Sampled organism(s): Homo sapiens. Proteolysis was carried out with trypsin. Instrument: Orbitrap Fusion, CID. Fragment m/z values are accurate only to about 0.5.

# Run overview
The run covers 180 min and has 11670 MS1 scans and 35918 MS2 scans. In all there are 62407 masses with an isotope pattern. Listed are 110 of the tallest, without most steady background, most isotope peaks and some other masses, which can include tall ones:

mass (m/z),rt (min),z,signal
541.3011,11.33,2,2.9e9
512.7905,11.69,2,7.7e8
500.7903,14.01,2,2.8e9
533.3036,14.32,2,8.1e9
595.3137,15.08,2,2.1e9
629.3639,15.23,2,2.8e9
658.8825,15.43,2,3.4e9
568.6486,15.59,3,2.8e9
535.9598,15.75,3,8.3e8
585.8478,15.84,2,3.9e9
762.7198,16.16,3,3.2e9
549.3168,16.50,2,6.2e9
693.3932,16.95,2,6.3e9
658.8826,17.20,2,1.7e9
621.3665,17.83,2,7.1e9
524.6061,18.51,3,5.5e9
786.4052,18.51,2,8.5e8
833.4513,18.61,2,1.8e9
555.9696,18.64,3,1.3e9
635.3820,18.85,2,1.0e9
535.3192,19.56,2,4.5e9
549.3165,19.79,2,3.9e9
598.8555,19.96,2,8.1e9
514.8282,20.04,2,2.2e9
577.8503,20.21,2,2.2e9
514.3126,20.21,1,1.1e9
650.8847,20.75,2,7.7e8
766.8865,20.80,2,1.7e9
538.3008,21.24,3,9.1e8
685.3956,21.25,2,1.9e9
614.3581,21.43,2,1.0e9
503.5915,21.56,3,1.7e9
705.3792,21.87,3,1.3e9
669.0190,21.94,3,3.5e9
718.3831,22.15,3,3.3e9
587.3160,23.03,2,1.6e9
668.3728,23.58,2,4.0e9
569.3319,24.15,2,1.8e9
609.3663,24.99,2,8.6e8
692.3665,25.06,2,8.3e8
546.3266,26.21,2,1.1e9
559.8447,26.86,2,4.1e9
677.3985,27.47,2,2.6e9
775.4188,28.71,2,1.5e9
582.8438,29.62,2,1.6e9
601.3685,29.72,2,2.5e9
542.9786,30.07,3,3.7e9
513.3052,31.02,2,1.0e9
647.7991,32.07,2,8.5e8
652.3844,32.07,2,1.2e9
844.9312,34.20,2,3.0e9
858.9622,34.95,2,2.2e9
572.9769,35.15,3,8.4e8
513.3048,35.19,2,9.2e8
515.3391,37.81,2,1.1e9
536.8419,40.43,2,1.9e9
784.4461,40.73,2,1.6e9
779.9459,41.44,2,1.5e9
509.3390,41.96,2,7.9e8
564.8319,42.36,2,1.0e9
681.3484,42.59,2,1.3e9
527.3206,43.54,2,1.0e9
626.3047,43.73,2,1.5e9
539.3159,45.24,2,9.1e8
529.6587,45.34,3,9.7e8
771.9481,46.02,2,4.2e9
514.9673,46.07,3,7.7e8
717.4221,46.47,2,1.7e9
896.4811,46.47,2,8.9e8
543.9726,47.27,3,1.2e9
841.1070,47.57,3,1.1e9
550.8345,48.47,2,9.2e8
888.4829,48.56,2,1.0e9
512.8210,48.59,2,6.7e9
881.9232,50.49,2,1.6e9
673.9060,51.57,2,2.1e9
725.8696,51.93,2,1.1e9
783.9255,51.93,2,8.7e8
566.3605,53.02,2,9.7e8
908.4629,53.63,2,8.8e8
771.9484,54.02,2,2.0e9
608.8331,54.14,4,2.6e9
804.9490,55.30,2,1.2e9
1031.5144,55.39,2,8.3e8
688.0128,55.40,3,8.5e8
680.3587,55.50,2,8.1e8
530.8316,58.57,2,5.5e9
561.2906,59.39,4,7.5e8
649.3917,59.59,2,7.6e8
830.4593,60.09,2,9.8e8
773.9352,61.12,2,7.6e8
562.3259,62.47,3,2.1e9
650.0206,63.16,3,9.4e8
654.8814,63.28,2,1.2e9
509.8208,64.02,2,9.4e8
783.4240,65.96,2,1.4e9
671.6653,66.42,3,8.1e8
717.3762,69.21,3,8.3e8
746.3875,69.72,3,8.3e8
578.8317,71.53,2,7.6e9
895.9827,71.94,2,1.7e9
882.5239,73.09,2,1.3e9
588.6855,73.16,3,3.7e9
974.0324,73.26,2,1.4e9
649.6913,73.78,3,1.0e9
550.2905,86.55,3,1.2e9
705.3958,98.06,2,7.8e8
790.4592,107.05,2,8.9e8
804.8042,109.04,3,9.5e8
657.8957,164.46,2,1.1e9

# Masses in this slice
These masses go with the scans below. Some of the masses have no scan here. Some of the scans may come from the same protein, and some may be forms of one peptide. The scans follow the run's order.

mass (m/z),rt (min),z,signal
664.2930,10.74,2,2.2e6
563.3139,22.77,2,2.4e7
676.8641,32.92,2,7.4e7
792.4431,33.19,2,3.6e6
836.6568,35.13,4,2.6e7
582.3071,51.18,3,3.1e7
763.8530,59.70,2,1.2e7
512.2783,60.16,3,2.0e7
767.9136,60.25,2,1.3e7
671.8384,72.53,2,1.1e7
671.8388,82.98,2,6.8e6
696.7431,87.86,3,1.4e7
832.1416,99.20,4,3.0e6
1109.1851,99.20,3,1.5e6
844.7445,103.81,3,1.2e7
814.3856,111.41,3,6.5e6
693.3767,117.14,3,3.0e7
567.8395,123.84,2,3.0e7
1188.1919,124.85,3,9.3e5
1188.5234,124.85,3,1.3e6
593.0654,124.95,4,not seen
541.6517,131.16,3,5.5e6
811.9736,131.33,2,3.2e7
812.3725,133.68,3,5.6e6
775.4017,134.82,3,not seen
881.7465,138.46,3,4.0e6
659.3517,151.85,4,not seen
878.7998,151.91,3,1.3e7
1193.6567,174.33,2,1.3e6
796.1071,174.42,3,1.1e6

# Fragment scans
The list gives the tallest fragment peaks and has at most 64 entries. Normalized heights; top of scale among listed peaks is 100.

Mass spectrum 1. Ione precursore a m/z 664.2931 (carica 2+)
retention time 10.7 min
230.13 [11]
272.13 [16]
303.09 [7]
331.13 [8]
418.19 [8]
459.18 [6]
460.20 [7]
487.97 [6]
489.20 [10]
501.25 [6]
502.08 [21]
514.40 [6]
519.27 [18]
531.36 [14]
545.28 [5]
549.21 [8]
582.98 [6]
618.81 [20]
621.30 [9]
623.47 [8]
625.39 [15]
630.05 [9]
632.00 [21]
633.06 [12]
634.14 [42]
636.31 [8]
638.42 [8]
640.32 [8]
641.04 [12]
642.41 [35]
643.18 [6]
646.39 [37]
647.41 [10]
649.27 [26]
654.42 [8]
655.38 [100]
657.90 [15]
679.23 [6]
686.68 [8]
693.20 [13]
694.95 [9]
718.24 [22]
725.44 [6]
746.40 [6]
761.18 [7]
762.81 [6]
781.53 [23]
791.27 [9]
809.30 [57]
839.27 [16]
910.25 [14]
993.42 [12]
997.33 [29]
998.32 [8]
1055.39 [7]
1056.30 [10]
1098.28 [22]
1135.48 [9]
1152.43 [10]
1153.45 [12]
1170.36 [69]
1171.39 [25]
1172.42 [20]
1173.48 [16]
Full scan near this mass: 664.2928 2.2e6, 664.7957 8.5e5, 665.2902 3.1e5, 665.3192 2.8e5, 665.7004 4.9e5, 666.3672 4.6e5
Putative peptide: [TMT6plex]-TSAC[Carbamidomethyl]C[Carbamidomethyl]PSC[Carbamidomethyl]R
Certainty: 0.99
Source protein: von Willebrand factor (VWF, P04275)
Marked peaks:
m/z 303.09: a1
m/z 331.13: b1
m/z 418.19: b2
m/z 489.20: b3
m/z 501.25: y4-H2O
m/z 519.27: y4
m/z 621.30: a4
m/z 649.27: b4
m/z 655.38: precursor-H2O++
m/z 679.23: y5
m/z 791.27: b5-H2O
m/z 809.30: b5
m/z 839.27: y6
m/z 910.25: y7
m/z 993.42: b7
m/z 997.33: y8
m/z 998.32: y8 13C
m/z 1135.48: b8-H2O
m/z 1153.45: b8

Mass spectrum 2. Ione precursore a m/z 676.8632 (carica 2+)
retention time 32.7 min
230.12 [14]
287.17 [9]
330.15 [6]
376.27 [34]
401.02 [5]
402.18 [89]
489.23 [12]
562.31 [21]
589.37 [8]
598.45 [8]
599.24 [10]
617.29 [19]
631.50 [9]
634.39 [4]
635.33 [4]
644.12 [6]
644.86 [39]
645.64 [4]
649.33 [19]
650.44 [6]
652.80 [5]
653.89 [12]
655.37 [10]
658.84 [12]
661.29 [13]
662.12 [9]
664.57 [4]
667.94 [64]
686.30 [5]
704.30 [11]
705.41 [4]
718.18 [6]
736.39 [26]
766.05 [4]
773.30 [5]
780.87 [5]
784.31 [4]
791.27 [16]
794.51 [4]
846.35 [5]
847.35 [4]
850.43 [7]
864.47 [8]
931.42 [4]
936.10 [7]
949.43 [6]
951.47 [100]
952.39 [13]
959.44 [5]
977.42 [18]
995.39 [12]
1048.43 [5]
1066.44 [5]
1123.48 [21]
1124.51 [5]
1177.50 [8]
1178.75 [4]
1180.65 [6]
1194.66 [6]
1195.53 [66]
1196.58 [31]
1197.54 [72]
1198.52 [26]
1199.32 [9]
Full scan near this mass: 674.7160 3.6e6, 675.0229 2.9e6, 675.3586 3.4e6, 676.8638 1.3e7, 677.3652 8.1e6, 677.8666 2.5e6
Putative peptide: [TMT6plex]-GDSQSSWK[TMT6plex]
Certainty: 0.99
Source protein: von Willebrand factor (VWF, P04275)
Marked peaks:
m/z 287.17: b1
m/z 376.27: y1
m/z 402.18: b2
m/z 489.23: b3
m/z 562.31: y2
m/z 589.37: a4
m/z 599.24: b4-H2O
m/z 617.29: b4
m/z 649.33: y3
m/z 650.44: y3 13C
m/z 667.94: precursor-H2O++
m/z 686.30: b5-H2O
m/z 704.30: b5
m/z 705.41: b5 13C
m/z 736.39: y4
m/z 773.30: b6-H2O
m/z 791.27: b6
m/z 846.35: y5-H2O
m/z 864.47: y5
m/z 949.43: a7
m/z 951.47: y6
m/z 952.39: y6 13C
m/z 959.44: b7-H2O
m/z 977.42: b7
m/z 1048.43: y7-H2O
m/z 1066.44: y7

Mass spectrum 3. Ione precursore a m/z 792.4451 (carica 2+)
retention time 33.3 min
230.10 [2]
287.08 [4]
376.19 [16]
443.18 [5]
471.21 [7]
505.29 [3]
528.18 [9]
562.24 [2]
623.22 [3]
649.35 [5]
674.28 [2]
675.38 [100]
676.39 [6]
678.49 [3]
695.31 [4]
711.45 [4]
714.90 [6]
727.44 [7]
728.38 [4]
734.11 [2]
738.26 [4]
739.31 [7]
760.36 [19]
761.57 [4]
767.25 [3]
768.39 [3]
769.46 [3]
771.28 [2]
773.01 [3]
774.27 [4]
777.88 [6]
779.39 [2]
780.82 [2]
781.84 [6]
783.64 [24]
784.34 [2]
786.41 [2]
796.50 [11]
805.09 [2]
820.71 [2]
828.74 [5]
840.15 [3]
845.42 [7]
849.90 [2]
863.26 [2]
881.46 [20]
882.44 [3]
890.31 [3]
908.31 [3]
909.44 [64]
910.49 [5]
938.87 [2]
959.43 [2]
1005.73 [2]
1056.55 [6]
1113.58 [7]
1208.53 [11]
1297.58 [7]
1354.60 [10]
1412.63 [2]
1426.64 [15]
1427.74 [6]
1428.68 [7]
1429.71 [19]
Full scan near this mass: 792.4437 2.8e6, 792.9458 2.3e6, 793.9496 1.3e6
Putative peptide: [TMT6plex]-QGIM[Oxidation]SFLEGK[TMT6plex]
Certainty: 0.35
Next best: something else (0.65)
Source protein: Ankyrin repeat and protein kinase domain-containing protein 1 (ANKK1, Q8NFD2), if the peptide is right
Marked peaks:
m/z 376.19: y1
m/z 528.18: b3
m/z 562.24: y3
m/z 675.38: y4
m/z 676.39: y4 13C
m/z 783.64: precursor-H2O++
m/z 881.46: a6
m/z 909.44: y6
m/z 910.49: y6 13C
m/z 1056.55: y7
m/z 1208.53: b9

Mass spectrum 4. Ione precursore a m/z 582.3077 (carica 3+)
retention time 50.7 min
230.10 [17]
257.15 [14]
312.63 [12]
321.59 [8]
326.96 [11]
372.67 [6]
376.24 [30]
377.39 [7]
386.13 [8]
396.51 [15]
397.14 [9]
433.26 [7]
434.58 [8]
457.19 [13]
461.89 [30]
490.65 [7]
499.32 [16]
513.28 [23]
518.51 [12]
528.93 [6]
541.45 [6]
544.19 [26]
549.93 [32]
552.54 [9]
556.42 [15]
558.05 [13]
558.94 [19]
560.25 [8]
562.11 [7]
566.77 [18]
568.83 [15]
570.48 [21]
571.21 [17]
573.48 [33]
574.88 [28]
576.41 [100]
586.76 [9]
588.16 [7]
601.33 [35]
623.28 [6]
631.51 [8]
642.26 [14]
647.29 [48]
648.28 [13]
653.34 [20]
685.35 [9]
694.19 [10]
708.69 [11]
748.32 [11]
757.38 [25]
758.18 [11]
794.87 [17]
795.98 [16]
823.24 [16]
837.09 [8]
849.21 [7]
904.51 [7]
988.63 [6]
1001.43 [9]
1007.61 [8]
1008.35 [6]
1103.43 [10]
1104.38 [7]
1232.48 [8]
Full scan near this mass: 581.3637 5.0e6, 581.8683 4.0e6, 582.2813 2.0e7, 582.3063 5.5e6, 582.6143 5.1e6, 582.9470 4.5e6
Putative peptide: [TMT6plex]-VTGC[Carbamidomethyl]PPFDEHK[TMT6plex]
Certainty: 0.99
Source protein: von Willebrand factor (VWF, P04275)
Marked peaks:
m/z 257.15: y2++
m/z 321.59: y3++
m/z 372.67: b5++
m/z 376.24: y1
m/z 377.39: y1 13C
m/z 513.28: y2
m/z 549.93: y7++
m/z 552.54: b8++
m/z 576.41: precursor-H2O+++
m/z 642.26: y3
m/z 647.29: b4
m/z 648.28: b4 13C
m/z 685.35: b10++
m/z 708.69: y10++
m/z 757.38: y4
m/z 904.51: y5
m/z 988.63: b7
m/z 1001.43: y6
m/z 1103.43: b8
m/z 1104.38: b8 13C
m/z 1232.48: b9

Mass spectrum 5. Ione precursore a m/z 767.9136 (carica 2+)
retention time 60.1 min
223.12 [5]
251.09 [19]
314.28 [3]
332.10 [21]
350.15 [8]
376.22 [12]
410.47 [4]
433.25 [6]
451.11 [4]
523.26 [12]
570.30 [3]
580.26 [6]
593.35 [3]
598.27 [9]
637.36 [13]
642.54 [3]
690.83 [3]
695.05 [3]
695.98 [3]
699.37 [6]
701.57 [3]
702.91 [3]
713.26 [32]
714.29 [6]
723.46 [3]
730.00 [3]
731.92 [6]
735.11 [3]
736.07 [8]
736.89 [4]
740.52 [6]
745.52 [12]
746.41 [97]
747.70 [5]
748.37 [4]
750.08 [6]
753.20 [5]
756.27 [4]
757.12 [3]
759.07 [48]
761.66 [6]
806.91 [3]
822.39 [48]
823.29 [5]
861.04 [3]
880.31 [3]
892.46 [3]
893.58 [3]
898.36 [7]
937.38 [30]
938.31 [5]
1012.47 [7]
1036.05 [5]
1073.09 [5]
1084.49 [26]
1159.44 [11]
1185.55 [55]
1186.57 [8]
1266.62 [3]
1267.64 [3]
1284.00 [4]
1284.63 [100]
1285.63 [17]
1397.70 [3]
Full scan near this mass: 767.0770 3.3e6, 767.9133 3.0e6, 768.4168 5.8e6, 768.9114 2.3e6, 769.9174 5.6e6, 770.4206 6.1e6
Putative peptide: HIVTFDGQNFK[TMT6plex]
Certainty: 0.99
Source protein: von Willebrand factor (VWF, P04275)
Marked peaks:
m/z 223.12: a2
m/z 251.09: b2
m/z 332.10: b3-H2O
m/z 350.15: b3
m/z 376.22: y1
m/z 433.25: b4-H2O
m/z 451.11: b4
m/z 523.26: y2
m/z 570.30: a5
m/z 580.26: b5-H2O
m/z 593.35: y8++
m/z 598.27: b5
m/z 637.36: y3
m/z 699.37: y10++
m/z 713.26: b6
m/z 714.29: b6 13C
m/z 748.37: y4-NH3
m/z 759.07: precursor-H2O++
m/z 822.39: y5
m/z 823.29: y5 13C
m/z 880.31: b8-H2O
m/z 898.36: b8
m/z 937.38: y6
m/z 938.31: y6 13C
m/z 1012.47: b9
m/z 1084.49: y7
m/z 1159.44: b10
m/z 1185.55: y8
m/z 1186.57: y8 13C
m/z 1266.62: y9-H2O
m/z 1284.63: y9
m/z 1285.63: y9 13C
m/z 1397.70: y10

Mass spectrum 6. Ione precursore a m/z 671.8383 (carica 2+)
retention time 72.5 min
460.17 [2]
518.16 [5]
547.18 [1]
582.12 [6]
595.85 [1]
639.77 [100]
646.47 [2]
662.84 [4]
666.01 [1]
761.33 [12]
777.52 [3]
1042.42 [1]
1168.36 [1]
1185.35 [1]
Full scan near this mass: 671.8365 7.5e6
Putative peptide: [TMT6plex]-AFVVDM[Oxidation]MER
Certainty: 0.45
Next best: [TMT6plex]-AFVVDMM[Oxidation]ER (0.40)
The fragments leave the site open.
Source protein: von Willebrand factor (VWF, P04275)
Marked peaks (first sequence):
m/z 582.12: y4
m/z 662.84: precursor-H2O++
m/z 761.33: b5

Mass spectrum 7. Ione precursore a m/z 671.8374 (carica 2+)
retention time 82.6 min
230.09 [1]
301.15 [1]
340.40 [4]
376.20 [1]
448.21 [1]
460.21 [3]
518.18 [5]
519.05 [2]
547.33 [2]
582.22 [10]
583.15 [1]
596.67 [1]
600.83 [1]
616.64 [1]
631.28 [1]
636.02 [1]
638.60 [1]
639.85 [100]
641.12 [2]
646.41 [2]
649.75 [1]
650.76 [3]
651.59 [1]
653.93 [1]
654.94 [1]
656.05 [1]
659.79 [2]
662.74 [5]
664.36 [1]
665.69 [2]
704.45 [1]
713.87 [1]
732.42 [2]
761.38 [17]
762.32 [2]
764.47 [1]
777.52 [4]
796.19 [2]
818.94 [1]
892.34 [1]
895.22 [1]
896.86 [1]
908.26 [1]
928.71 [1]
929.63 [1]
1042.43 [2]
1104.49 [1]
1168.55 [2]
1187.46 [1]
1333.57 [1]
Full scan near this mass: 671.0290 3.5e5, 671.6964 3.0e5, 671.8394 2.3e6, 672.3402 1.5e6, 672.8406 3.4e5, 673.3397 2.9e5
Putative peptide: [TMT6plex]-AFVVDMM[Oxidation]ER
Certainty: 0.60
Next best: [TMT6plex]-AFVVDM[Oxidation]MER (0.35)
The fragments leave the site open.
Source protein: von Willebrand factor (VWF, P04275)
Marked peaks (first sequence):
m/z 547.33: b3
m/z 582.22: y4
m/z 583.15: y4 13C
m/z 646.41: b4
m/z 662.74: precursor-H2O++
m/z 761.38: b5
m/z 762.32: b5 13C
m/z 1168.55: b8

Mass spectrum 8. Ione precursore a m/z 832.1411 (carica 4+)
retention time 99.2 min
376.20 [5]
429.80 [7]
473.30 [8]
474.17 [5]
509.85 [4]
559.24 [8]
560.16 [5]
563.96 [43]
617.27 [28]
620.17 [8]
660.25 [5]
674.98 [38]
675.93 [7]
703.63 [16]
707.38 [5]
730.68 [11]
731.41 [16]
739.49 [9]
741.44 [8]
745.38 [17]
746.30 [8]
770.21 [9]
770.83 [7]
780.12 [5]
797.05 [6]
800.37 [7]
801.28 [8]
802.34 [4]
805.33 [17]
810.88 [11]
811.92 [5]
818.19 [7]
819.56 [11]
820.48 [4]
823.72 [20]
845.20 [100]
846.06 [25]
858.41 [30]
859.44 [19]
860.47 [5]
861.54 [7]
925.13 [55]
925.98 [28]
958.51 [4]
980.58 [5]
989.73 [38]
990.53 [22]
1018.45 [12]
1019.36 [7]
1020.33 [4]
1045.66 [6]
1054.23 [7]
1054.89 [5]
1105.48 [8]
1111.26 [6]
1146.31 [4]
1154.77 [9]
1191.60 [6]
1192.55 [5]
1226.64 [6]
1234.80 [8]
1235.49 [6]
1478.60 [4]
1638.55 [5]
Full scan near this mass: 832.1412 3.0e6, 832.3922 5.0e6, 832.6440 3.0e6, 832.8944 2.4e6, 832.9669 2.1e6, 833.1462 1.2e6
Putative peptide: [TMT6plex]-NSQWIC[Carbamidomethyl]SNEEC[Carbamidomethyl]PGEC[Carbamidomethyl]LVTGQSHFK[TMT6plex]
Certainty: 0.99
Source protein: von Willebrand factor (VWF, P04275)
Marked peaks:
m/z 376.20: y1
m/z 559.24: b3
m/z 563.96: y13+++
m/z 617.27: y14+++
m/z 674.98: b9++
m/z 703.63: y10++
m/z 739.49: b10++
m/z 745.38: b4
m/z 746.30: b4 13C
m/z 770.21: y18+++
m/z 819.56: b11++
m/z 823.72: y19+++
m/z 845.20: y13++
m/z 858.41: b5
m/z 859.44: b5 13C
m/z 925.13: y14++
m/z 980.58: y15-H2O++
m/z 989.73: y15++
m/z 1018.45: b6
m/z 1019.36: b6 13C
m/z 1054.23: y16++
m/z 1105.48: b7
m/z 1111.26: y17++
m/z 1154.77: y18++
m/z 1234.80: y19++

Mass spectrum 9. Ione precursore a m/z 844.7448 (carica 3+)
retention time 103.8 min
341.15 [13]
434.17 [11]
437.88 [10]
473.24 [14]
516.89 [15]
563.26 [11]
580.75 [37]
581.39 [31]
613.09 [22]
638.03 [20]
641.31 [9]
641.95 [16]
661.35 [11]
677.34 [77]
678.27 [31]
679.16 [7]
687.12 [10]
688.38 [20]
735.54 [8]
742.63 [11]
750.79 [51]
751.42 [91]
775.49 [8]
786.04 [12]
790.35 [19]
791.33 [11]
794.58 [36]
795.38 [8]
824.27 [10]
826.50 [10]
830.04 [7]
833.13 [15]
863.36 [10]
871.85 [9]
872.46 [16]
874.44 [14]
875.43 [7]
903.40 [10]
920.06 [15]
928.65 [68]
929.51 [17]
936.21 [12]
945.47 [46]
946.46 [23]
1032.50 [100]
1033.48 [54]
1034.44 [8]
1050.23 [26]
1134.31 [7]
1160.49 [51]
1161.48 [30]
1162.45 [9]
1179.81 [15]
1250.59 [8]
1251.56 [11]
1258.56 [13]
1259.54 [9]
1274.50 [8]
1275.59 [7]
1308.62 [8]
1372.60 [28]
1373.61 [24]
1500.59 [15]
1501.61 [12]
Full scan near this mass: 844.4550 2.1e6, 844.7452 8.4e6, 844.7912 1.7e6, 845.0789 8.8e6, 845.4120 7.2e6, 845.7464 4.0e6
Putative peptide: [TMT6plex]-SVGSQWASPENPC[Carbamidomethyl]LINEC[Carbamidomethyl]VR
Certainty: 0.99
Source protein: von Willebrand factor (VWF, P04275)
Marked peaks:
m/z 434.17: y3
m/z 437.88: b6++
m/z 473.24: b3
m/z 516.89: b8++
m/z 563.26: y4
m/z 580.75: y9++
m/z 638.03: y10++
m/z 677.34: y5
m/z 678.27: y5 13C
m/z 687.12: b11++
m/z 688.38: b5
m/z 735.54: b12++
m/z 750.79: y12++
m/z 790.35: y6
m/z 791.33: y6 13C
m/z 794.58: y13++
m/z 830.04: y14++
m/z 871.85: b14++
m/z 874.44: b6
m/z 875.43: b6 13C
m/z 903.40: y7
m/z 928.65: b15++
m/z 945.47: b7
m/z 946.46: b7 13C
m/z 1032.50: b8
m/z 1033.48: b8 13C
m/z 1050.23: b17++ or y18-H2O++
m/z 1160.49: y9
m/z 1161.48: y9 13C
m/z 1179.81: b19++
m/z 1258.56: b10
m/z 1259.54: b10 13C
m/z 1274.50: y10
m/z 1275.59: y10 13C
m/z 1372.60: b11
m/z 1373.61: b11 13C
m/z 1500.59: y12
m/z 1501.61: y12 13C

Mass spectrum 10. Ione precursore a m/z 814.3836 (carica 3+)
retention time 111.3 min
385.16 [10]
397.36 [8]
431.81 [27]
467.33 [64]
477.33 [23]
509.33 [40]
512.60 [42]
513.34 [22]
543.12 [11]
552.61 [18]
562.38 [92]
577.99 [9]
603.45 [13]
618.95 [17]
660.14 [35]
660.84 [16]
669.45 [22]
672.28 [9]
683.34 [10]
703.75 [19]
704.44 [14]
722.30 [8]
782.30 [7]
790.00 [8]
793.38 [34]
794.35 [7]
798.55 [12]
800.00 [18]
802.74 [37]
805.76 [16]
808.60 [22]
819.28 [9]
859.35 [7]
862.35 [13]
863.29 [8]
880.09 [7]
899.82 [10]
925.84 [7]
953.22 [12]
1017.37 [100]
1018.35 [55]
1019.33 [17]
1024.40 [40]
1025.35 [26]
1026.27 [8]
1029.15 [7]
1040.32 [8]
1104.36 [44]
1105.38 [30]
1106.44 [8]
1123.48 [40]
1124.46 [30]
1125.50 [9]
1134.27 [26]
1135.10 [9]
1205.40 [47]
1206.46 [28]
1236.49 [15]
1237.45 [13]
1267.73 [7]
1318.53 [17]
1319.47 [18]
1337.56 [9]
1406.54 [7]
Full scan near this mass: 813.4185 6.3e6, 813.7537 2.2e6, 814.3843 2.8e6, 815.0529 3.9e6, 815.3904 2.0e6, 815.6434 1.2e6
Putative peptide: [TMT6plex]-FSEEAC[Carbamidomethyl]AVLTSPTFEAC[Carbamidomethyl]HR
Certainty: 0.99
Source protein: von Willebrand factor (VWF, P04275)
Marked peaks:
m/z 477.33: b6++
m/z 509.33: y8++
m/z 543.12: y4
m/z 552.61: y9++
m/z 562.38: b8++
m/z 603.45: y10++
m/z 618.95: b9++
m/z 660.14: y11++ or y17+++
m/z 669.45: b10++
m/z 672.28: y5
m/z 703.75: b11-H2O++
m/z 722.30: b4
m/z 793.38: b5
m/z 794.35: b5 13C
m/z 802.74: b13-H2O++
m/z 808.60: precursor-H2O+++
m/z 819.28: y6
m/z 953.22: b6
m/z 1017.37: y8
m/z 1018.35: y8 13C
m/z 1024.40: b7
m/z 1025.35: b7 13C
m/z 1104.36: y9
m/z 1105.38: y9 13C
m/z 1123.48: b8
m/z 1124.46: b8 13C
m/z 1134.27: b18++
m/z 1205.40: y10
m/z 1206.46: y10 13C
m/z 1236.49: b9
m/z 1237.45: b9 13C
m/z 1318.53: y11
m/z 1337.56: b10
m/z 1406.54: b11-H2O

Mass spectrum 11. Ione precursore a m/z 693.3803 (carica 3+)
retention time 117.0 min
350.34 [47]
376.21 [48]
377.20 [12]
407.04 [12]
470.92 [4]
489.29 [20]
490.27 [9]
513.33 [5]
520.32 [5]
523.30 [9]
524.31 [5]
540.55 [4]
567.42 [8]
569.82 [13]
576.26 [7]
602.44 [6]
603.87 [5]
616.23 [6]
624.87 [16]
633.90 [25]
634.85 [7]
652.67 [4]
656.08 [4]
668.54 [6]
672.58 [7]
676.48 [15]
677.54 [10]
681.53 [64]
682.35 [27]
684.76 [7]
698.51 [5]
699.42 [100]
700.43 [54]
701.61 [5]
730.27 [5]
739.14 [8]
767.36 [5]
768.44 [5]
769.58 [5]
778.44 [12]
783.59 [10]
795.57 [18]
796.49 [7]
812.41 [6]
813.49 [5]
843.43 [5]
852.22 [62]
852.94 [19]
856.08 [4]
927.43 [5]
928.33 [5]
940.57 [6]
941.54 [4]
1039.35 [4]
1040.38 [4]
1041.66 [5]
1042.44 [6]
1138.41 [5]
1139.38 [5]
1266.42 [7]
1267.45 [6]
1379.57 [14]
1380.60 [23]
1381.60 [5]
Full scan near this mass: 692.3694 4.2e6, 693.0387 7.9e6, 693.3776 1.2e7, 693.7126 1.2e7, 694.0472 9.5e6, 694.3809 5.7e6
Putative peptide: HGAGVAMDGQDVQLPLLK[TMT6plex]
Certainty: 0.99
Source protein: von Willebrand factor (VWF, P04275)
Marked peaks:
m/z 350.34: y4++
m/z 376.21: y1
m/z 377.20: y1 13C
m/z 407.04: y5++
m/z 470.92: y6++
m/z 489.29: y2
m/z 569.82: b12++
m/z 602.44: y3
m/z 624.87: b13-H2O++
m/z 633.90: b13++
m/z 681.53: b14-H2O++ or y4-H2O
m/z 699.42: y4
m/z 700.43: y4 13C
m/z 739.14: b8 or b15++
m/z 795.57: b16++ or y5-NH3
m/z 812.41: y5
m/z 852.22: b17++
m/z 940.57: y6
m/z 941.54: y6 13C
m/z 1039.35: b11
m/z 1138.41: b12
m/z 1266.42: b13
m/z 1267.45: b13 13C
m/z 1379.57: b14

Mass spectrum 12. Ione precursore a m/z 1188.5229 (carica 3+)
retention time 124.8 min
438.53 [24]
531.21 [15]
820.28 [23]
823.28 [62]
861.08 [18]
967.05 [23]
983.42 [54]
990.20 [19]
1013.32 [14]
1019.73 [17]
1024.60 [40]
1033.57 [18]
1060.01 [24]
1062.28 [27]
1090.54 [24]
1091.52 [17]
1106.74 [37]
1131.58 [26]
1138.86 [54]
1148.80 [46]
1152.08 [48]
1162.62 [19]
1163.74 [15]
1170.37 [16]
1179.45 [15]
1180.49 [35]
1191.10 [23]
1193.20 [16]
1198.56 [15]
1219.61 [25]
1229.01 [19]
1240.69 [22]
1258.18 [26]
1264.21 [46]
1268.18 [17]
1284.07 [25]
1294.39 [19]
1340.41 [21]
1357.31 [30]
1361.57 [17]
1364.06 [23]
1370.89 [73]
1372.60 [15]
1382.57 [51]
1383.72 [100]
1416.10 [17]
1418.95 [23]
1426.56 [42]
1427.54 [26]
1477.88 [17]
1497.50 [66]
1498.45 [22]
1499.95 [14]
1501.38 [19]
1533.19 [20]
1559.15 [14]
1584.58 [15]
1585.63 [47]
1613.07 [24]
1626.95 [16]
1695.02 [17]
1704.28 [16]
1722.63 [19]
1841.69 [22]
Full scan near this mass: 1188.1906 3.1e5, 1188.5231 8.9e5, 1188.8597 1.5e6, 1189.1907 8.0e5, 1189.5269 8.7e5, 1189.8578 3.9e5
Putative peptide: [TMT6plex]-TC[Carbamidomethyl]AQEGMVLYGWTDHSAC[Carbamidomethyl]SPVC[Carbamidomethyl]PAGMEYR isolated at M+1
Certainty: 0.99
Source protein: von Willebrand factor (VWF, P04275)
Marked peaks:
m/z 823.28: y7
m/z 983.42: y8
m/z 990.20: b15++
m/z 1033.57: b16++
m/z 1060.01: b17-H2O++
m/z 1062.28: y18++
m/z 1148.80: b18++
m/z 1179.45: y10
m/z 1219.61: b9
m/z 1229.01: y21++
m/z 1361.57: b22-H2O++
m/z 1370.89: b22++
m/z 1372.60: y24++
m/z 1382.57: b10
m/z 1418.95: b23++
m/z 1426.56: y12
m/z 1427.54: y12 13C
m/z 1497.50: y13
m/z 1498.45: y13 13C
m/z 1501.38: y26++
m/z 1584.58: y14
m/z 1613.07: b27++
m/z 1695.02: b28++
m/z 1841.69: b14

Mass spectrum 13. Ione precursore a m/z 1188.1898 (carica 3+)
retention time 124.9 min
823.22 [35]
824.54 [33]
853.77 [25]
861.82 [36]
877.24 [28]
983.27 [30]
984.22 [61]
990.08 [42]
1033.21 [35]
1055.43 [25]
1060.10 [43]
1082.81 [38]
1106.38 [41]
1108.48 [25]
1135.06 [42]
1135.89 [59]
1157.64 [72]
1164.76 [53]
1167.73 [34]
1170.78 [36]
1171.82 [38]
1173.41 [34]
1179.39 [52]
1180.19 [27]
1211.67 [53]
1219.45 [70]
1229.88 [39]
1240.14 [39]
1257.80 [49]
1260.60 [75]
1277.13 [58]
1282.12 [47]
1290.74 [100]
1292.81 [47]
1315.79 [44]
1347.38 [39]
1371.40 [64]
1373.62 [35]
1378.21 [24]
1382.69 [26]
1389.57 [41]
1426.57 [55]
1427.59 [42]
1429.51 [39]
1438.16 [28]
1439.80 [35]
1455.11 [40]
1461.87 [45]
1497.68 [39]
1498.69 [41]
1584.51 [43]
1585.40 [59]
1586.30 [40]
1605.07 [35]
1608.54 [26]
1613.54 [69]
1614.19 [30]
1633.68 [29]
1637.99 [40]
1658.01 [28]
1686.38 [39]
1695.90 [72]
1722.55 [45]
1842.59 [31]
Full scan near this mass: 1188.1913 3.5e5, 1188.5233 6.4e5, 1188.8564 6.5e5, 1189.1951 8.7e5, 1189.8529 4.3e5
Putative peptide: [TMT6plex]-TC[Carbamidomethyl]AQEGMVLYGWTDHSAC[Carbamidomethyl]SPVC[Carbamidomethyl]PAGMEYR
Certainty: 0.99
Source protein: von Willebrand factor (VWF, P04275)
Marked peaks:
m/z 823.22: y7
m/z 861.82: y15++
m/z 983.27: y8
m/z 990.08: b15++
m/z 1033.21: b16++
m/z 1106.38: b8
m/z 1179.39: y10
m/z 1180.19: y10 13C
m/z 1219.45: b9
m/z 1290.74: b21++
m/z 1382.69: b10
m/z 1426.57: y12
m/z 1427.59: y12 13C
m/z 1497.68: y13
m/z 1498.69: y13 13C
m/z 1584.51: y14
m/z 1608.54: b12-NH3
m/z 1613.54: b27++

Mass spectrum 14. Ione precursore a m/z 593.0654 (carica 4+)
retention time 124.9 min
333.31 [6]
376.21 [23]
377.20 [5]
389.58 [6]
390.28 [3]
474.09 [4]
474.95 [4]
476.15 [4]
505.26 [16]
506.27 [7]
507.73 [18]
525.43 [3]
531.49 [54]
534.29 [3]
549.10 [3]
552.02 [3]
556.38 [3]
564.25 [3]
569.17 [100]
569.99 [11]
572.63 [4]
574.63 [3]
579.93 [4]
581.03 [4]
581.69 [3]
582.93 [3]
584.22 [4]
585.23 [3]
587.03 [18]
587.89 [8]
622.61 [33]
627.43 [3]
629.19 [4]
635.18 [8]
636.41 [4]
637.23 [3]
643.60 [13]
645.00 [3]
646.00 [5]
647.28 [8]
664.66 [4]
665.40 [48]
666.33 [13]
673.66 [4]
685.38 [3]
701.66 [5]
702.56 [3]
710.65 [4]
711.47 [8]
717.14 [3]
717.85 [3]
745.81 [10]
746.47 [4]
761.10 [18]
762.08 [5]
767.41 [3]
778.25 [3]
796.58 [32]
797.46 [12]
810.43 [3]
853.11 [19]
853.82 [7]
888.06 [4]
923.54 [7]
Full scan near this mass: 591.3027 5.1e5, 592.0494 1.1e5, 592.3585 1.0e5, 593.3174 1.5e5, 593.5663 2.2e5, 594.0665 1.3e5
Putative peptide: [TMT6plex]-C[Carbamidomethyl]HPLVDPEPFVALC[Carbamidomethyl]EK[TMT6plex]
Certainty: 0.99
Source protein: von Willebrand factor (VWF, P04275)
Marked peaks:
m/z 376.21: y1
m/z 377.20: y1 13C
m/z 505.26: y2
m/z 506.27: y2 13C
m/z 665.40: y3
m/z 666.33: y3 13C
m/z 761.10: b11++
m/z 796.58: b12++
m/z 853.11: b13++

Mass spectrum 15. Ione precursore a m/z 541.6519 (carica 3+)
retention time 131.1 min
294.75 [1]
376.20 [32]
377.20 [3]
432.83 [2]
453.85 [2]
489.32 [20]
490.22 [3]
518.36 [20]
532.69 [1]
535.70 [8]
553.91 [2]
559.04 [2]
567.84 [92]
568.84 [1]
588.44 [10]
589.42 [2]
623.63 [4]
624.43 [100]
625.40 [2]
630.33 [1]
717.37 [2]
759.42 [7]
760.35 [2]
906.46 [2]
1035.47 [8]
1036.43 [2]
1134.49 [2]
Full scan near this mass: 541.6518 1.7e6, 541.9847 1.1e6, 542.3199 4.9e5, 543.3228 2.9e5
Putative peptide: [TMT6plex]-LSEAEFEVLK[TMT6plex]
Certainty: 0.99
Source protein: von Willebrand factor (VWF, P04275)
Marked peaks:
m/z 376.20: y1
m/z 377.20: y1 13C
m/z 453.85: b6++
m/z 489.32: y2
m/z 490.22: y2 13C
m/z 518.36: b7++
m/z 535.70: precursor-H2O+++
m/z 567.84: b8++
m/z 588.44: y3
m/z 589.42: y3 13C
m/z 624.43: b9++
m/z 630.33: b4
m/z 759.42: b5
m/z 760.35: b5 13C
m/z 906.46: b6
m/z 1035.47: b7
m/z 1036.43: b7 13C
m/z 1134.49: b8

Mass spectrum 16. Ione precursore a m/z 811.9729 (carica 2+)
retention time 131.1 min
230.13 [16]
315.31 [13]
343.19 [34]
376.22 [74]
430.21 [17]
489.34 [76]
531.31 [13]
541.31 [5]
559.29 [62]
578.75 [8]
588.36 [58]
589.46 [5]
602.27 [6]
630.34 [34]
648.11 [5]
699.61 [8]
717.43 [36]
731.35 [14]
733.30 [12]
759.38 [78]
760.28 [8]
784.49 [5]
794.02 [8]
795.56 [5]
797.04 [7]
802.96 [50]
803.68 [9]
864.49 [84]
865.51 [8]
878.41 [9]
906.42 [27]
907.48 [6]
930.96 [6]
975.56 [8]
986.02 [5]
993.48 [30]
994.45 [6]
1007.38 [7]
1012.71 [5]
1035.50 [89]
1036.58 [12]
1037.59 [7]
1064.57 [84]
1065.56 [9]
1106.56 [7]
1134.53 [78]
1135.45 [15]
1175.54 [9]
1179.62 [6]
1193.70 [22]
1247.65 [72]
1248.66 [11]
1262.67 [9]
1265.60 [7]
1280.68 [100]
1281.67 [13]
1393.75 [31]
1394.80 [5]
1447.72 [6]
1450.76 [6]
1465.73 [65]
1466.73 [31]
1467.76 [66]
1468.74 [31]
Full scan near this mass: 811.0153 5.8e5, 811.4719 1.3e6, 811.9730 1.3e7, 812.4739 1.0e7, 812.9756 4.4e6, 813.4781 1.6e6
Same neutral mass as scan 15, in a different charge state and at about the same time. Shared peaks include that scan's b4, b5, b6, b7, b8, y1, y2 and y3.
Putative peptide: [TMT6plex]-LSEAEFEVLK[TMT6plex]
Certainty: 0.99
Source protein: von Willebrand factor (VWF, P04275)
Marked peaks:
m/z 315.31: a1
m/z 343.19: b1
m/z 376.22: y1
m/z 430.21: b2
m/z 489.34: y2
m/z 531.31: a3
m/z 541.31: b3-H2O
m/z 559.29: b3
m/z 588.36: y3
m/z 589.46: y3 13C
m/z 602.27: a4
m/z 630.34: b4
m/z 717.43: y4
m/z 731.35: a5
m/z 759.38: b5
m/z 760.28: b5 13C
m/z 802.96: precursor-H2O++
m/z 864.49: y5
m/z 865.51: y5 13C
m/z 878.41: a6
m/z 906.42: b6
m/z 907.48: b6 13C
m/z 975.56: y6-H2O
m/z 993.48: y6
m/z 994.45: y6 13C
m/z 1035.50: b7
m/z 1036.58: b7 13C
m/z 1064.57: y7
m/z 1065.56: y7 13C
m/z 1106.56: a8
m/z 1134.53: b8
m/z 1135.45: b8 13C
m/z 1175.54: y8-H2O
m/z 1193.70: y8
m/z 1247.65: b9
m/z 1248.66: b9 13C
m/z 1262.67: y9-H2O
m/z 1280.68: y9
m/z 1281.67: y9 13C

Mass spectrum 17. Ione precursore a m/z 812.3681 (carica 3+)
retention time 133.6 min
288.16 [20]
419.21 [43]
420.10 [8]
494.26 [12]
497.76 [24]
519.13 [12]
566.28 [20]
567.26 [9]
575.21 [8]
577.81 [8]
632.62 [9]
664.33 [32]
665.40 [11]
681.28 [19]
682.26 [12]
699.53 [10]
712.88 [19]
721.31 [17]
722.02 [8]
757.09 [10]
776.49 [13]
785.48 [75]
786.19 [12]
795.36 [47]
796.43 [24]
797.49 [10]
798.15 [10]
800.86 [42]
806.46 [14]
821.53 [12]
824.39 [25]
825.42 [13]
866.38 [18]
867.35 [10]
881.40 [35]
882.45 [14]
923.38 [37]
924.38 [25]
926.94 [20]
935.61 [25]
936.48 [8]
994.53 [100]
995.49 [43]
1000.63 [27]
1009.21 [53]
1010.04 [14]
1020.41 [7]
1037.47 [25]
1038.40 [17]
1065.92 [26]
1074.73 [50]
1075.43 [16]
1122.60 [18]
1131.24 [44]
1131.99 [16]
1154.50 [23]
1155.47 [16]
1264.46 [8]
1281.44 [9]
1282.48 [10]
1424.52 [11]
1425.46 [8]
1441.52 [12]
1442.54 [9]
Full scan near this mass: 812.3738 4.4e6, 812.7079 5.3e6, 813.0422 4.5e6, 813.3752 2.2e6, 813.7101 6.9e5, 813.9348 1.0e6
Putative peptide: [TMT6plex]-TYGLC[Carbamidomethyl]GIC[Carbamidomethyl]DENGANDFMLR
Certainty: 0.99
Source protein: von Willebrand factor (VWF, P04275)
Marked peaks:
m/z 288.16: y2
m/z 419.21: y3
m/z 420.10: y3 13C
m/z 494.26: b2
m/z 519.13: y9++
m/z 566.28: y4
m/z 567.26: y4 13C
m/z 664.33: b4
m/z 665.40: b4 13C
m/z 681.28: y5
m/z 721.31: y12++
m/z 757.09: b11++
m/z 776.49: b12-H2O++
m/z 785.48: b12++
m/z 795.36: y6
m/z 824.39: b5
m/z 825.42: b5 13C
m/z 866.38: y7
m/z 867.35: y7 13C
m/z 881.40: b6
m/z 882.45: b6 13C
m/z 923.38: y8
m/z 924.38: y8 13C
m/z 935.61: b15++
m/z 994.53: b7
m/z 995.49: b7 13C
m/z 1009.21: b16++
m/z 1020.41: y9-NH3
m/z 1037.47: y9
m/z 1038.40: y9 13C
m/z 1074.73: b17++
m/z 1131.24: b18++
m/z 1154.50: b8
m/z 1155.47: b8 13C
m/z 1264.46: y11-NH3
m/z 1281.44: y11
m/z 1424.52: y12-NH3
m/z 1425.46: y12-NH3 13C
m/z 1441.52: y12
m/z 1442.54: y12 13C

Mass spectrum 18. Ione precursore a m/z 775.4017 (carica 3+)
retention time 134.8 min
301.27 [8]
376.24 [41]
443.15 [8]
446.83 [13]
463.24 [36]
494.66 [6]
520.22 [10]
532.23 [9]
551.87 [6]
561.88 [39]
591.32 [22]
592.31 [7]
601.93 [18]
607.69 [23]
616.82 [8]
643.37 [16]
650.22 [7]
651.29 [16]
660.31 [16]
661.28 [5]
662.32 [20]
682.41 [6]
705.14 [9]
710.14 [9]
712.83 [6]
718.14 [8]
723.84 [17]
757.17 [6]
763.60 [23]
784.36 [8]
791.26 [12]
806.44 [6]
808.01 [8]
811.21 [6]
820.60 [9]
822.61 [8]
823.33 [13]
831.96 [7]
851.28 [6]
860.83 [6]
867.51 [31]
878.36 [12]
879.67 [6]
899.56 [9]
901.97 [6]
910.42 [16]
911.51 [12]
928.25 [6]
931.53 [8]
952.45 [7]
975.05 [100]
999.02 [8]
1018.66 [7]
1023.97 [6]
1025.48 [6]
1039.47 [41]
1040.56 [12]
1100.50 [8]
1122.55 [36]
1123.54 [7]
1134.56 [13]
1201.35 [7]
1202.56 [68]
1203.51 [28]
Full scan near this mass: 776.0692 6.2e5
Putative peptide: [TMT6plex]-SYMVTVEYPFSEAQSK[TMT6plex]
Certainty: 0.99
Source protein: von Willebrand factor (VWF, P04275)
Marked peaks:
m/z 376.24: y1
m/z 463.24: y2
m/z 520.22: b7++
m/z 561.88: y8++
m/z 591.32: y3
m/z 592.31: y3 13C
m/z 601.93: b8++
m/z 643.37: y9++
m/z 650.22: b9++
m/z 662.32: y4
m/z 723.84: b10++
m/z 791.26: y5
m/z 808.01: y12++
m/z 831.96: b12++
m/z 867.51: b13++
m/z 878.36: y6
m/z 910.42: b6
m/z 911.51: b6 13C
m/z 931.53: b14++
m/z 975.05: b15++
m/z 1025.48: y7
m/z 1039.47: b7
m/z 1040.56: b7 13C
m/z 1122.55: y8
m/z 1123.54: y8 13C
m/z 1202.56: b8
m/z 1203.51: b8 13C

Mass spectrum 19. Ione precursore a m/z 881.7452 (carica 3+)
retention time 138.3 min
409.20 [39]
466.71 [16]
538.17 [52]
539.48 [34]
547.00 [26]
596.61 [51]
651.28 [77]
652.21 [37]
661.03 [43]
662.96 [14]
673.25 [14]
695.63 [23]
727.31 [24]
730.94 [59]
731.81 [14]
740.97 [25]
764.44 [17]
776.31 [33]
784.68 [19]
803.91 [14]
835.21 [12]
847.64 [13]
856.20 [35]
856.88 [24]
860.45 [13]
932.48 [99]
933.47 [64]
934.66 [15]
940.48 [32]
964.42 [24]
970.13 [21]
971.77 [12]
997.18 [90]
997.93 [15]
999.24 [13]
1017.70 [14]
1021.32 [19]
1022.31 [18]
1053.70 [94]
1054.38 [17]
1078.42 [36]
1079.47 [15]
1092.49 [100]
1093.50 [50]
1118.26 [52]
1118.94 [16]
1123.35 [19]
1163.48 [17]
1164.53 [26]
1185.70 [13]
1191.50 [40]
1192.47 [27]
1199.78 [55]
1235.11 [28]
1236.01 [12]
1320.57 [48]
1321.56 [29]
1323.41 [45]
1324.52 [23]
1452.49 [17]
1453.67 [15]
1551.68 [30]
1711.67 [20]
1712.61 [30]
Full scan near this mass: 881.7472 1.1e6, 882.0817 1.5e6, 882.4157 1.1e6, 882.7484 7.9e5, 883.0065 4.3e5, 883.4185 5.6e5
Putative peptide: [TMT6plex]-TLC[Carbamidomethyl]EC[Carbamidomethyl]AGGLEC[Carbamidomethyl]AC[Carbamidomethyl]PALLEYAR
Certainty: 0.99
Source protein: von Willebrand factor (VWF, P04275)
Marked peaks:
m/z 409.20: y3
m/z 466.71: y8++
m/z 538.17: y4
m/z 547.00: y9++
m/z 651.28: y5
m/z 652.21: y5 13C
m/z 661.03: b10++
m/z 727.31: y12++
m/z 740.97: b11++
m/z 764.44: y6
m/z 776.31: b12++
m/z 856.20: b13++
m/z 932.48: y8
m/z 933.47: y8 13C
m/z 940.48: b15++
m/z 964.42: b6
m/z 997.18: b16++
m/z 1021.32: b7
m/z 1053.70: b17++
m/z 1078.42: b8
m/z 1079.47: b8 13C
m/z 1092.49: y9
m/z 1093.50: y9 13C
m/z 1118.26: b18++
m/z 1163.48: y10 or a9
m/z 1191.50: b9
m/z 1192.47: b9 13C
m/z 1199.78: b19++
m/z 1235.11: b20++
m/z 1320.57: b10
m/z 1321.56: b10 13C
m/z 1452.49: y12
m/z 1453.67: y12 13C
m/z 1551.68: b12
m/z 1711.67: b13

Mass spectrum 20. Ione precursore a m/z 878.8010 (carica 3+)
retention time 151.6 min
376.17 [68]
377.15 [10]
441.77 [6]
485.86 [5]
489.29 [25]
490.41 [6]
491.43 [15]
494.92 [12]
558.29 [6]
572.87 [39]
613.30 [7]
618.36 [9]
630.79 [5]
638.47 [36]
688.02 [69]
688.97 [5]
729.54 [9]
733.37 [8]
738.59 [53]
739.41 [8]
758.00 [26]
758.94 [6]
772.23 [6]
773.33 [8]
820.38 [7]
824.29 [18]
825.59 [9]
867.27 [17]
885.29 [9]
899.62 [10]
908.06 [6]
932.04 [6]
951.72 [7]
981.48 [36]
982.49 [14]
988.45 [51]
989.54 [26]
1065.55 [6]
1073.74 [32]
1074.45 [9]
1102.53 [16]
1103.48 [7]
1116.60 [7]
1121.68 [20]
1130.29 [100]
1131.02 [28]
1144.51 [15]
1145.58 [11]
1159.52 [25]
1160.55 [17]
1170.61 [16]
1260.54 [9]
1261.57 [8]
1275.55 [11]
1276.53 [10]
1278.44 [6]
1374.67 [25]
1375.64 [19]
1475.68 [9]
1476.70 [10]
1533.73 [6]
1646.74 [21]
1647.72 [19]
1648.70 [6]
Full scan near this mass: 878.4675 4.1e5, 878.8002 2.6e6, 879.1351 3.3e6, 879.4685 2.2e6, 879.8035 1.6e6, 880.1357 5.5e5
Putative peptide: [TMT6plex]-EQAPNLVYMVTGNPASDEIK[TMT6plex]
Certainty: 0.99
Source protein: von Willebrand factor (VWF, P04275)
Marked peaks:
m/z 376.17: y1
m/z 377.15: y1 13C
m/z 441.77: b6++
m/z 489.29: y2
m/z 490.41: y2 13C
m/z 491.43: b7++
m/z 494.92: y7++
m/z 558.29: b3
m/z 572.87: b8++
m/z 618.36: y3
m/z 630.79: y10++
m/z 638.47: b9++
m/z 688.02: b10++
m/z 729.54: b11-H2O++
m/z 733.37: y4
m/z 738.59: b11++
m/z 758.00: b12-H2O++
m/z 820.38: y5
m/z 824.29: b13++
m/z 908.06: b15++
m/z 981.48: b7
m/z 982.49: b7 13C
m/z 988.45: y7
m/z 989.54: y7 13C
m/z 1065.55: y18-H2O++
m/z 1073.74: b18++
m/z 1074.45: y18++
m/z 1102.53: y8
m/z 1103.48: y8 13C
m/z 1116.60: a8
m/z 1130.29: b19++
m/z 1144.51: b8
m/z 1145.58: b8 13C
m/z 1159.52: y9
m/z 1160.55: y9 13C
m/z 1260.54: y10
m/z 1261.57: y10 13C
m/z 1275.55: b9
m/z 1276.53: b9 13C
m/z 1374.67: b10
m/z 1375.64: b10 13C
m/z 1475.68: b11
m/z 1476.70: b11 13C
m/z 1646.74: b13
m/z 1647.72: b13 13C

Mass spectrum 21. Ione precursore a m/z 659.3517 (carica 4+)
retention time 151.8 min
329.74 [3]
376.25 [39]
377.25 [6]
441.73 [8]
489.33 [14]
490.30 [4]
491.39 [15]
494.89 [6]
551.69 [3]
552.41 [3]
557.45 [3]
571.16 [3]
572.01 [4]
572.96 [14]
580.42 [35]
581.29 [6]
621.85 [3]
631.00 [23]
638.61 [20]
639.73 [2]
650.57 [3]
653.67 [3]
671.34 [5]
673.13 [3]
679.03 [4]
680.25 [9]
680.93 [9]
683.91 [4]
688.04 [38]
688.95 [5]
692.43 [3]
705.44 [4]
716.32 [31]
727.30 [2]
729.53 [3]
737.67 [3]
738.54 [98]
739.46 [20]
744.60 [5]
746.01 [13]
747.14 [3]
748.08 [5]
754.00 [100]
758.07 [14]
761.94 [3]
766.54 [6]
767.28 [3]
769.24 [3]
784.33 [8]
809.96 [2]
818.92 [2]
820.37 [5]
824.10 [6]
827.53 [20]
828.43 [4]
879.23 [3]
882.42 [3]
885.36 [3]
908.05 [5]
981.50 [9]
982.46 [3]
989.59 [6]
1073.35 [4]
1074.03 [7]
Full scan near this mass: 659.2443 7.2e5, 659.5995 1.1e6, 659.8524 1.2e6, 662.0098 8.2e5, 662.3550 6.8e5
The same neutral mass as scan 20, at another charge and at about the same time. The peaks in common include that scan's b8++, b9++, b10++, b11++, y1, y2, y5 and y10++.
Putative peptide: [TMT6plex]-EQAPNLVYMVTGNPASDEIK[TMT6plex]
Certainty: 0.99
Source protein: von Willebrand factor (VWF, P04275)
Marked peaks:
m/z 376.25: y1
m/z 377.25: y1 13C
m/z 441.73: b6++
m/z 489.33: y2
m/z 490.30: y2 13C
m/z 491.39: b7++
m/z 572.96: b8++
m/z 580.42: y9++
m/z 631.00: y10++
m/z 638.61: b9++
m/z 680.25: y11++
m/z 688.04: b10++
m/z 716.32: y4-NH3 or b18+++
m/z 738.54: b11++
m/z 746.01: y12++
m/z 758.07: b12-H2O++
m/z 769.24: b5
m/z 820.37: y5
m/z 827.53: y13++
m/z 882.42: b6
m/z 981.50: b7
m/z 982.46: b7 13C

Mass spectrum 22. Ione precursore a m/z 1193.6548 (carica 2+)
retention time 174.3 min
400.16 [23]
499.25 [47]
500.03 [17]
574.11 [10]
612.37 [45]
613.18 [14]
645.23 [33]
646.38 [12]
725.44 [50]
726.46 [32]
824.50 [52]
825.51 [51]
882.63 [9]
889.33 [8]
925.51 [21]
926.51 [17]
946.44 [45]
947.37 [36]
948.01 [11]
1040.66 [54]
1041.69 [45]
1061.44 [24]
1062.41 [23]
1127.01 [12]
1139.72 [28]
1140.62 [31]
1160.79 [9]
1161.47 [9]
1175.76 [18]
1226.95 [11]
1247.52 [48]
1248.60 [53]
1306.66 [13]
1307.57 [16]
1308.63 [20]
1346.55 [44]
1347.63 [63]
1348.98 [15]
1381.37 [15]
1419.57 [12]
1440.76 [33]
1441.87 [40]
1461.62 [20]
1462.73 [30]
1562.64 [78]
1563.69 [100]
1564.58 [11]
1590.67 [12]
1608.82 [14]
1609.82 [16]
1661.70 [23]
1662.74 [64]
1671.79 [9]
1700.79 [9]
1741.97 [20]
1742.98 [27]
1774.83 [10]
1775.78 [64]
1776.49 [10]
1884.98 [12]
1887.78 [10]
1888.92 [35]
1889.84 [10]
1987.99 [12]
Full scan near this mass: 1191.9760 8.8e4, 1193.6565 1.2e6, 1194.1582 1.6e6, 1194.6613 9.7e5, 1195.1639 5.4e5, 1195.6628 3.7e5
Putative peptide: [TMT6plex]-AVVILVTDVSVDSVDAAADAAR
Certainty: 0.99
Source protein: von Willebrand factor (VWF, P04275)
Marked peaks:
m/z 400.16: b2
m/z 499.25: b3
m/z 574.11: y6
m/z 612.37: b4
m/z 613.18: b4 13C
m/z 645.23: y7
m/z 646.38: y7 13C
m/z 725.44: b5
m/z 824.50: b6
m/z 925.51: b7
m/z 946.44: y10
m/z 1040.66: b8
m/z 1041.69: b8 13C
m/z 1061.44: y11
m/z 1139.72: b9
m/z 1247.52: y13
m/z 1346.55: y14
m/z 1440.76: b12
m/z 1461.62: y15
m/z 1562.64: y16
m/z 1608.82: b14-H2O
m/z 1661.70: y17
m/z 1741.97: b15
m/z 1742.98: b15 13C
m/z 1774.83: y18
m/z 1887.78: y19

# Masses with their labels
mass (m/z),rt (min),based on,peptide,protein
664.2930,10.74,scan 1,[TMT6plex]-TSAC[Carbamidomethyl]C[Carbamidomethyl]PSC[Carbamidomethyl]R,VWF
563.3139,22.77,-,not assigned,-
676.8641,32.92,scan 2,[TMT6plex]-GDSQSSWK[TMT6plex],VWF
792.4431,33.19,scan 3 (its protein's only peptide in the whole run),[TMT6plex]-QGIM[Oxidation]SFLEGK[TMT6plex] (only a guess),"ANKK1, if the peptide is right (rests on one peptide)"
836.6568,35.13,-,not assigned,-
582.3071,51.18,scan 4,[TMT6plex]-VTGC[Carbamidomethyl]PPFDEHK[TMT6plex],VWF
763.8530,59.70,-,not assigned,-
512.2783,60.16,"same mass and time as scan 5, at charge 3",HIVTFDGQNFK[TMT6plex],VWF
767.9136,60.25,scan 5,HIVTFDGQNFK[TMT6plex],VWF
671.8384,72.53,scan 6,[TMT6plex]-AFVVDM[Oxidation]MER (site uncertain),VWF
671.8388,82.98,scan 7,[TMT6plex]-AFVVDMM[Oxidation]ER (site uncertain),VWF
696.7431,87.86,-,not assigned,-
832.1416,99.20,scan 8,[TMT6plex]-NSQWIC[Carbamidomethyl]SNEEC[Carbamidomethyl]PGEC[Carbamidomethyl]LVTGQSHFK[TMT6plex],VWF
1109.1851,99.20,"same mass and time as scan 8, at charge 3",[TMT6plex]-NSQWIC[Carbamidomethyl]SNEEC[Carbamidomethyl]PGEC[Carbamidomethyl]LVTGQSHFK[TMT6plex],VWF
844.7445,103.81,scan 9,[TMT6plex]-SVGSQWASPENPC[Carbamidomethyl]LINEC[Carbamidomethyl]VR,VWF
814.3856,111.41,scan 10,[TMT6plex]-FSEEAC[Carbamidomethyl]AVLTSPTFEAC[Carbamidomethyl]HR,VWF
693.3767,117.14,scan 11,HGAGVAMDGQDVQLPLLK[TMT6plex],VWF
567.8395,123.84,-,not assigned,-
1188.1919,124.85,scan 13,[TMT6plex]-TC[Carbamidomethyl]AQEGMVLYGWTDHSAC[Carbamidomethyl]SPVC[Carbamidomethyl]PAGMEYR,VWF
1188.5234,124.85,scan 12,[TMT6plex]-TC[Carbamidomethyl]AQEGMVLYGWTDHSAC[Carbamidomethyl]SPVC[Carbamidomethyl]PAGMEYR isolated at M+1,VWF
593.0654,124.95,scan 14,[TMT6plex]-C[Carbamidomethyl]HPLVDPEPFVALC[Carbamidomethyl]EK[TMT6plex],VWF
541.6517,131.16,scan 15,[TMT6plex]-LSEAEFEVLK[TMT6plex],VWF
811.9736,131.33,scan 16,[TMT6plex]-LSEAEFEVLK[TMT6plex],VWF
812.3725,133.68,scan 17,[TMT6plex]-TYGLC[Carbamidomethyl]GIC[Carbamidomethyl]DENGANDFMLR,VWF
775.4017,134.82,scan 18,[TMT6plex]-SYMVTVEYPFSEAQSK[TMT6plex],VWF
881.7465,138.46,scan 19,[TMT6plex]-TLC[Carbamidomethyl]EC[Carbamidomethyl]AGGLEC[Carbamidomethyl]AC[Carbamidomethyl]PALLEYAR,VWF
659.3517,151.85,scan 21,[TMT6plex]-EQAPNLVYMVTGNPASDEIK[TMT6plex],VWF
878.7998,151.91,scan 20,[TMT6plex]-EQAPNLVYMVTGNPASDEIK[TMT6plex],VWF
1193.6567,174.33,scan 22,[TMT6plex]-AVVILVTDVSVDSVDAAADAAR,VWF
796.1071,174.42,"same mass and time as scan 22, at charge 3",[TMT6plex]-AVVILVTDVSVDSVDAAADAAR,VWF

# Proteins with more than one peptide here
- Scans 1, 2, 4, 5, 6, 7, 8, 9, 10, 11, 12, 13, 14, 15, 16, 17, 18, 19, 20, 21 and 22: 17 peptides of von Willebrand factor (VWF, P04275). These scans cover residues 237-302, 374-397, 460-477, 579-597, 1288-1306, 1543-1558, 1598-1617, 1795-1816, 1957-1967, 2081-2099, 2508-2535, 2567-2575 and 2690-2700 of its 2813 residues.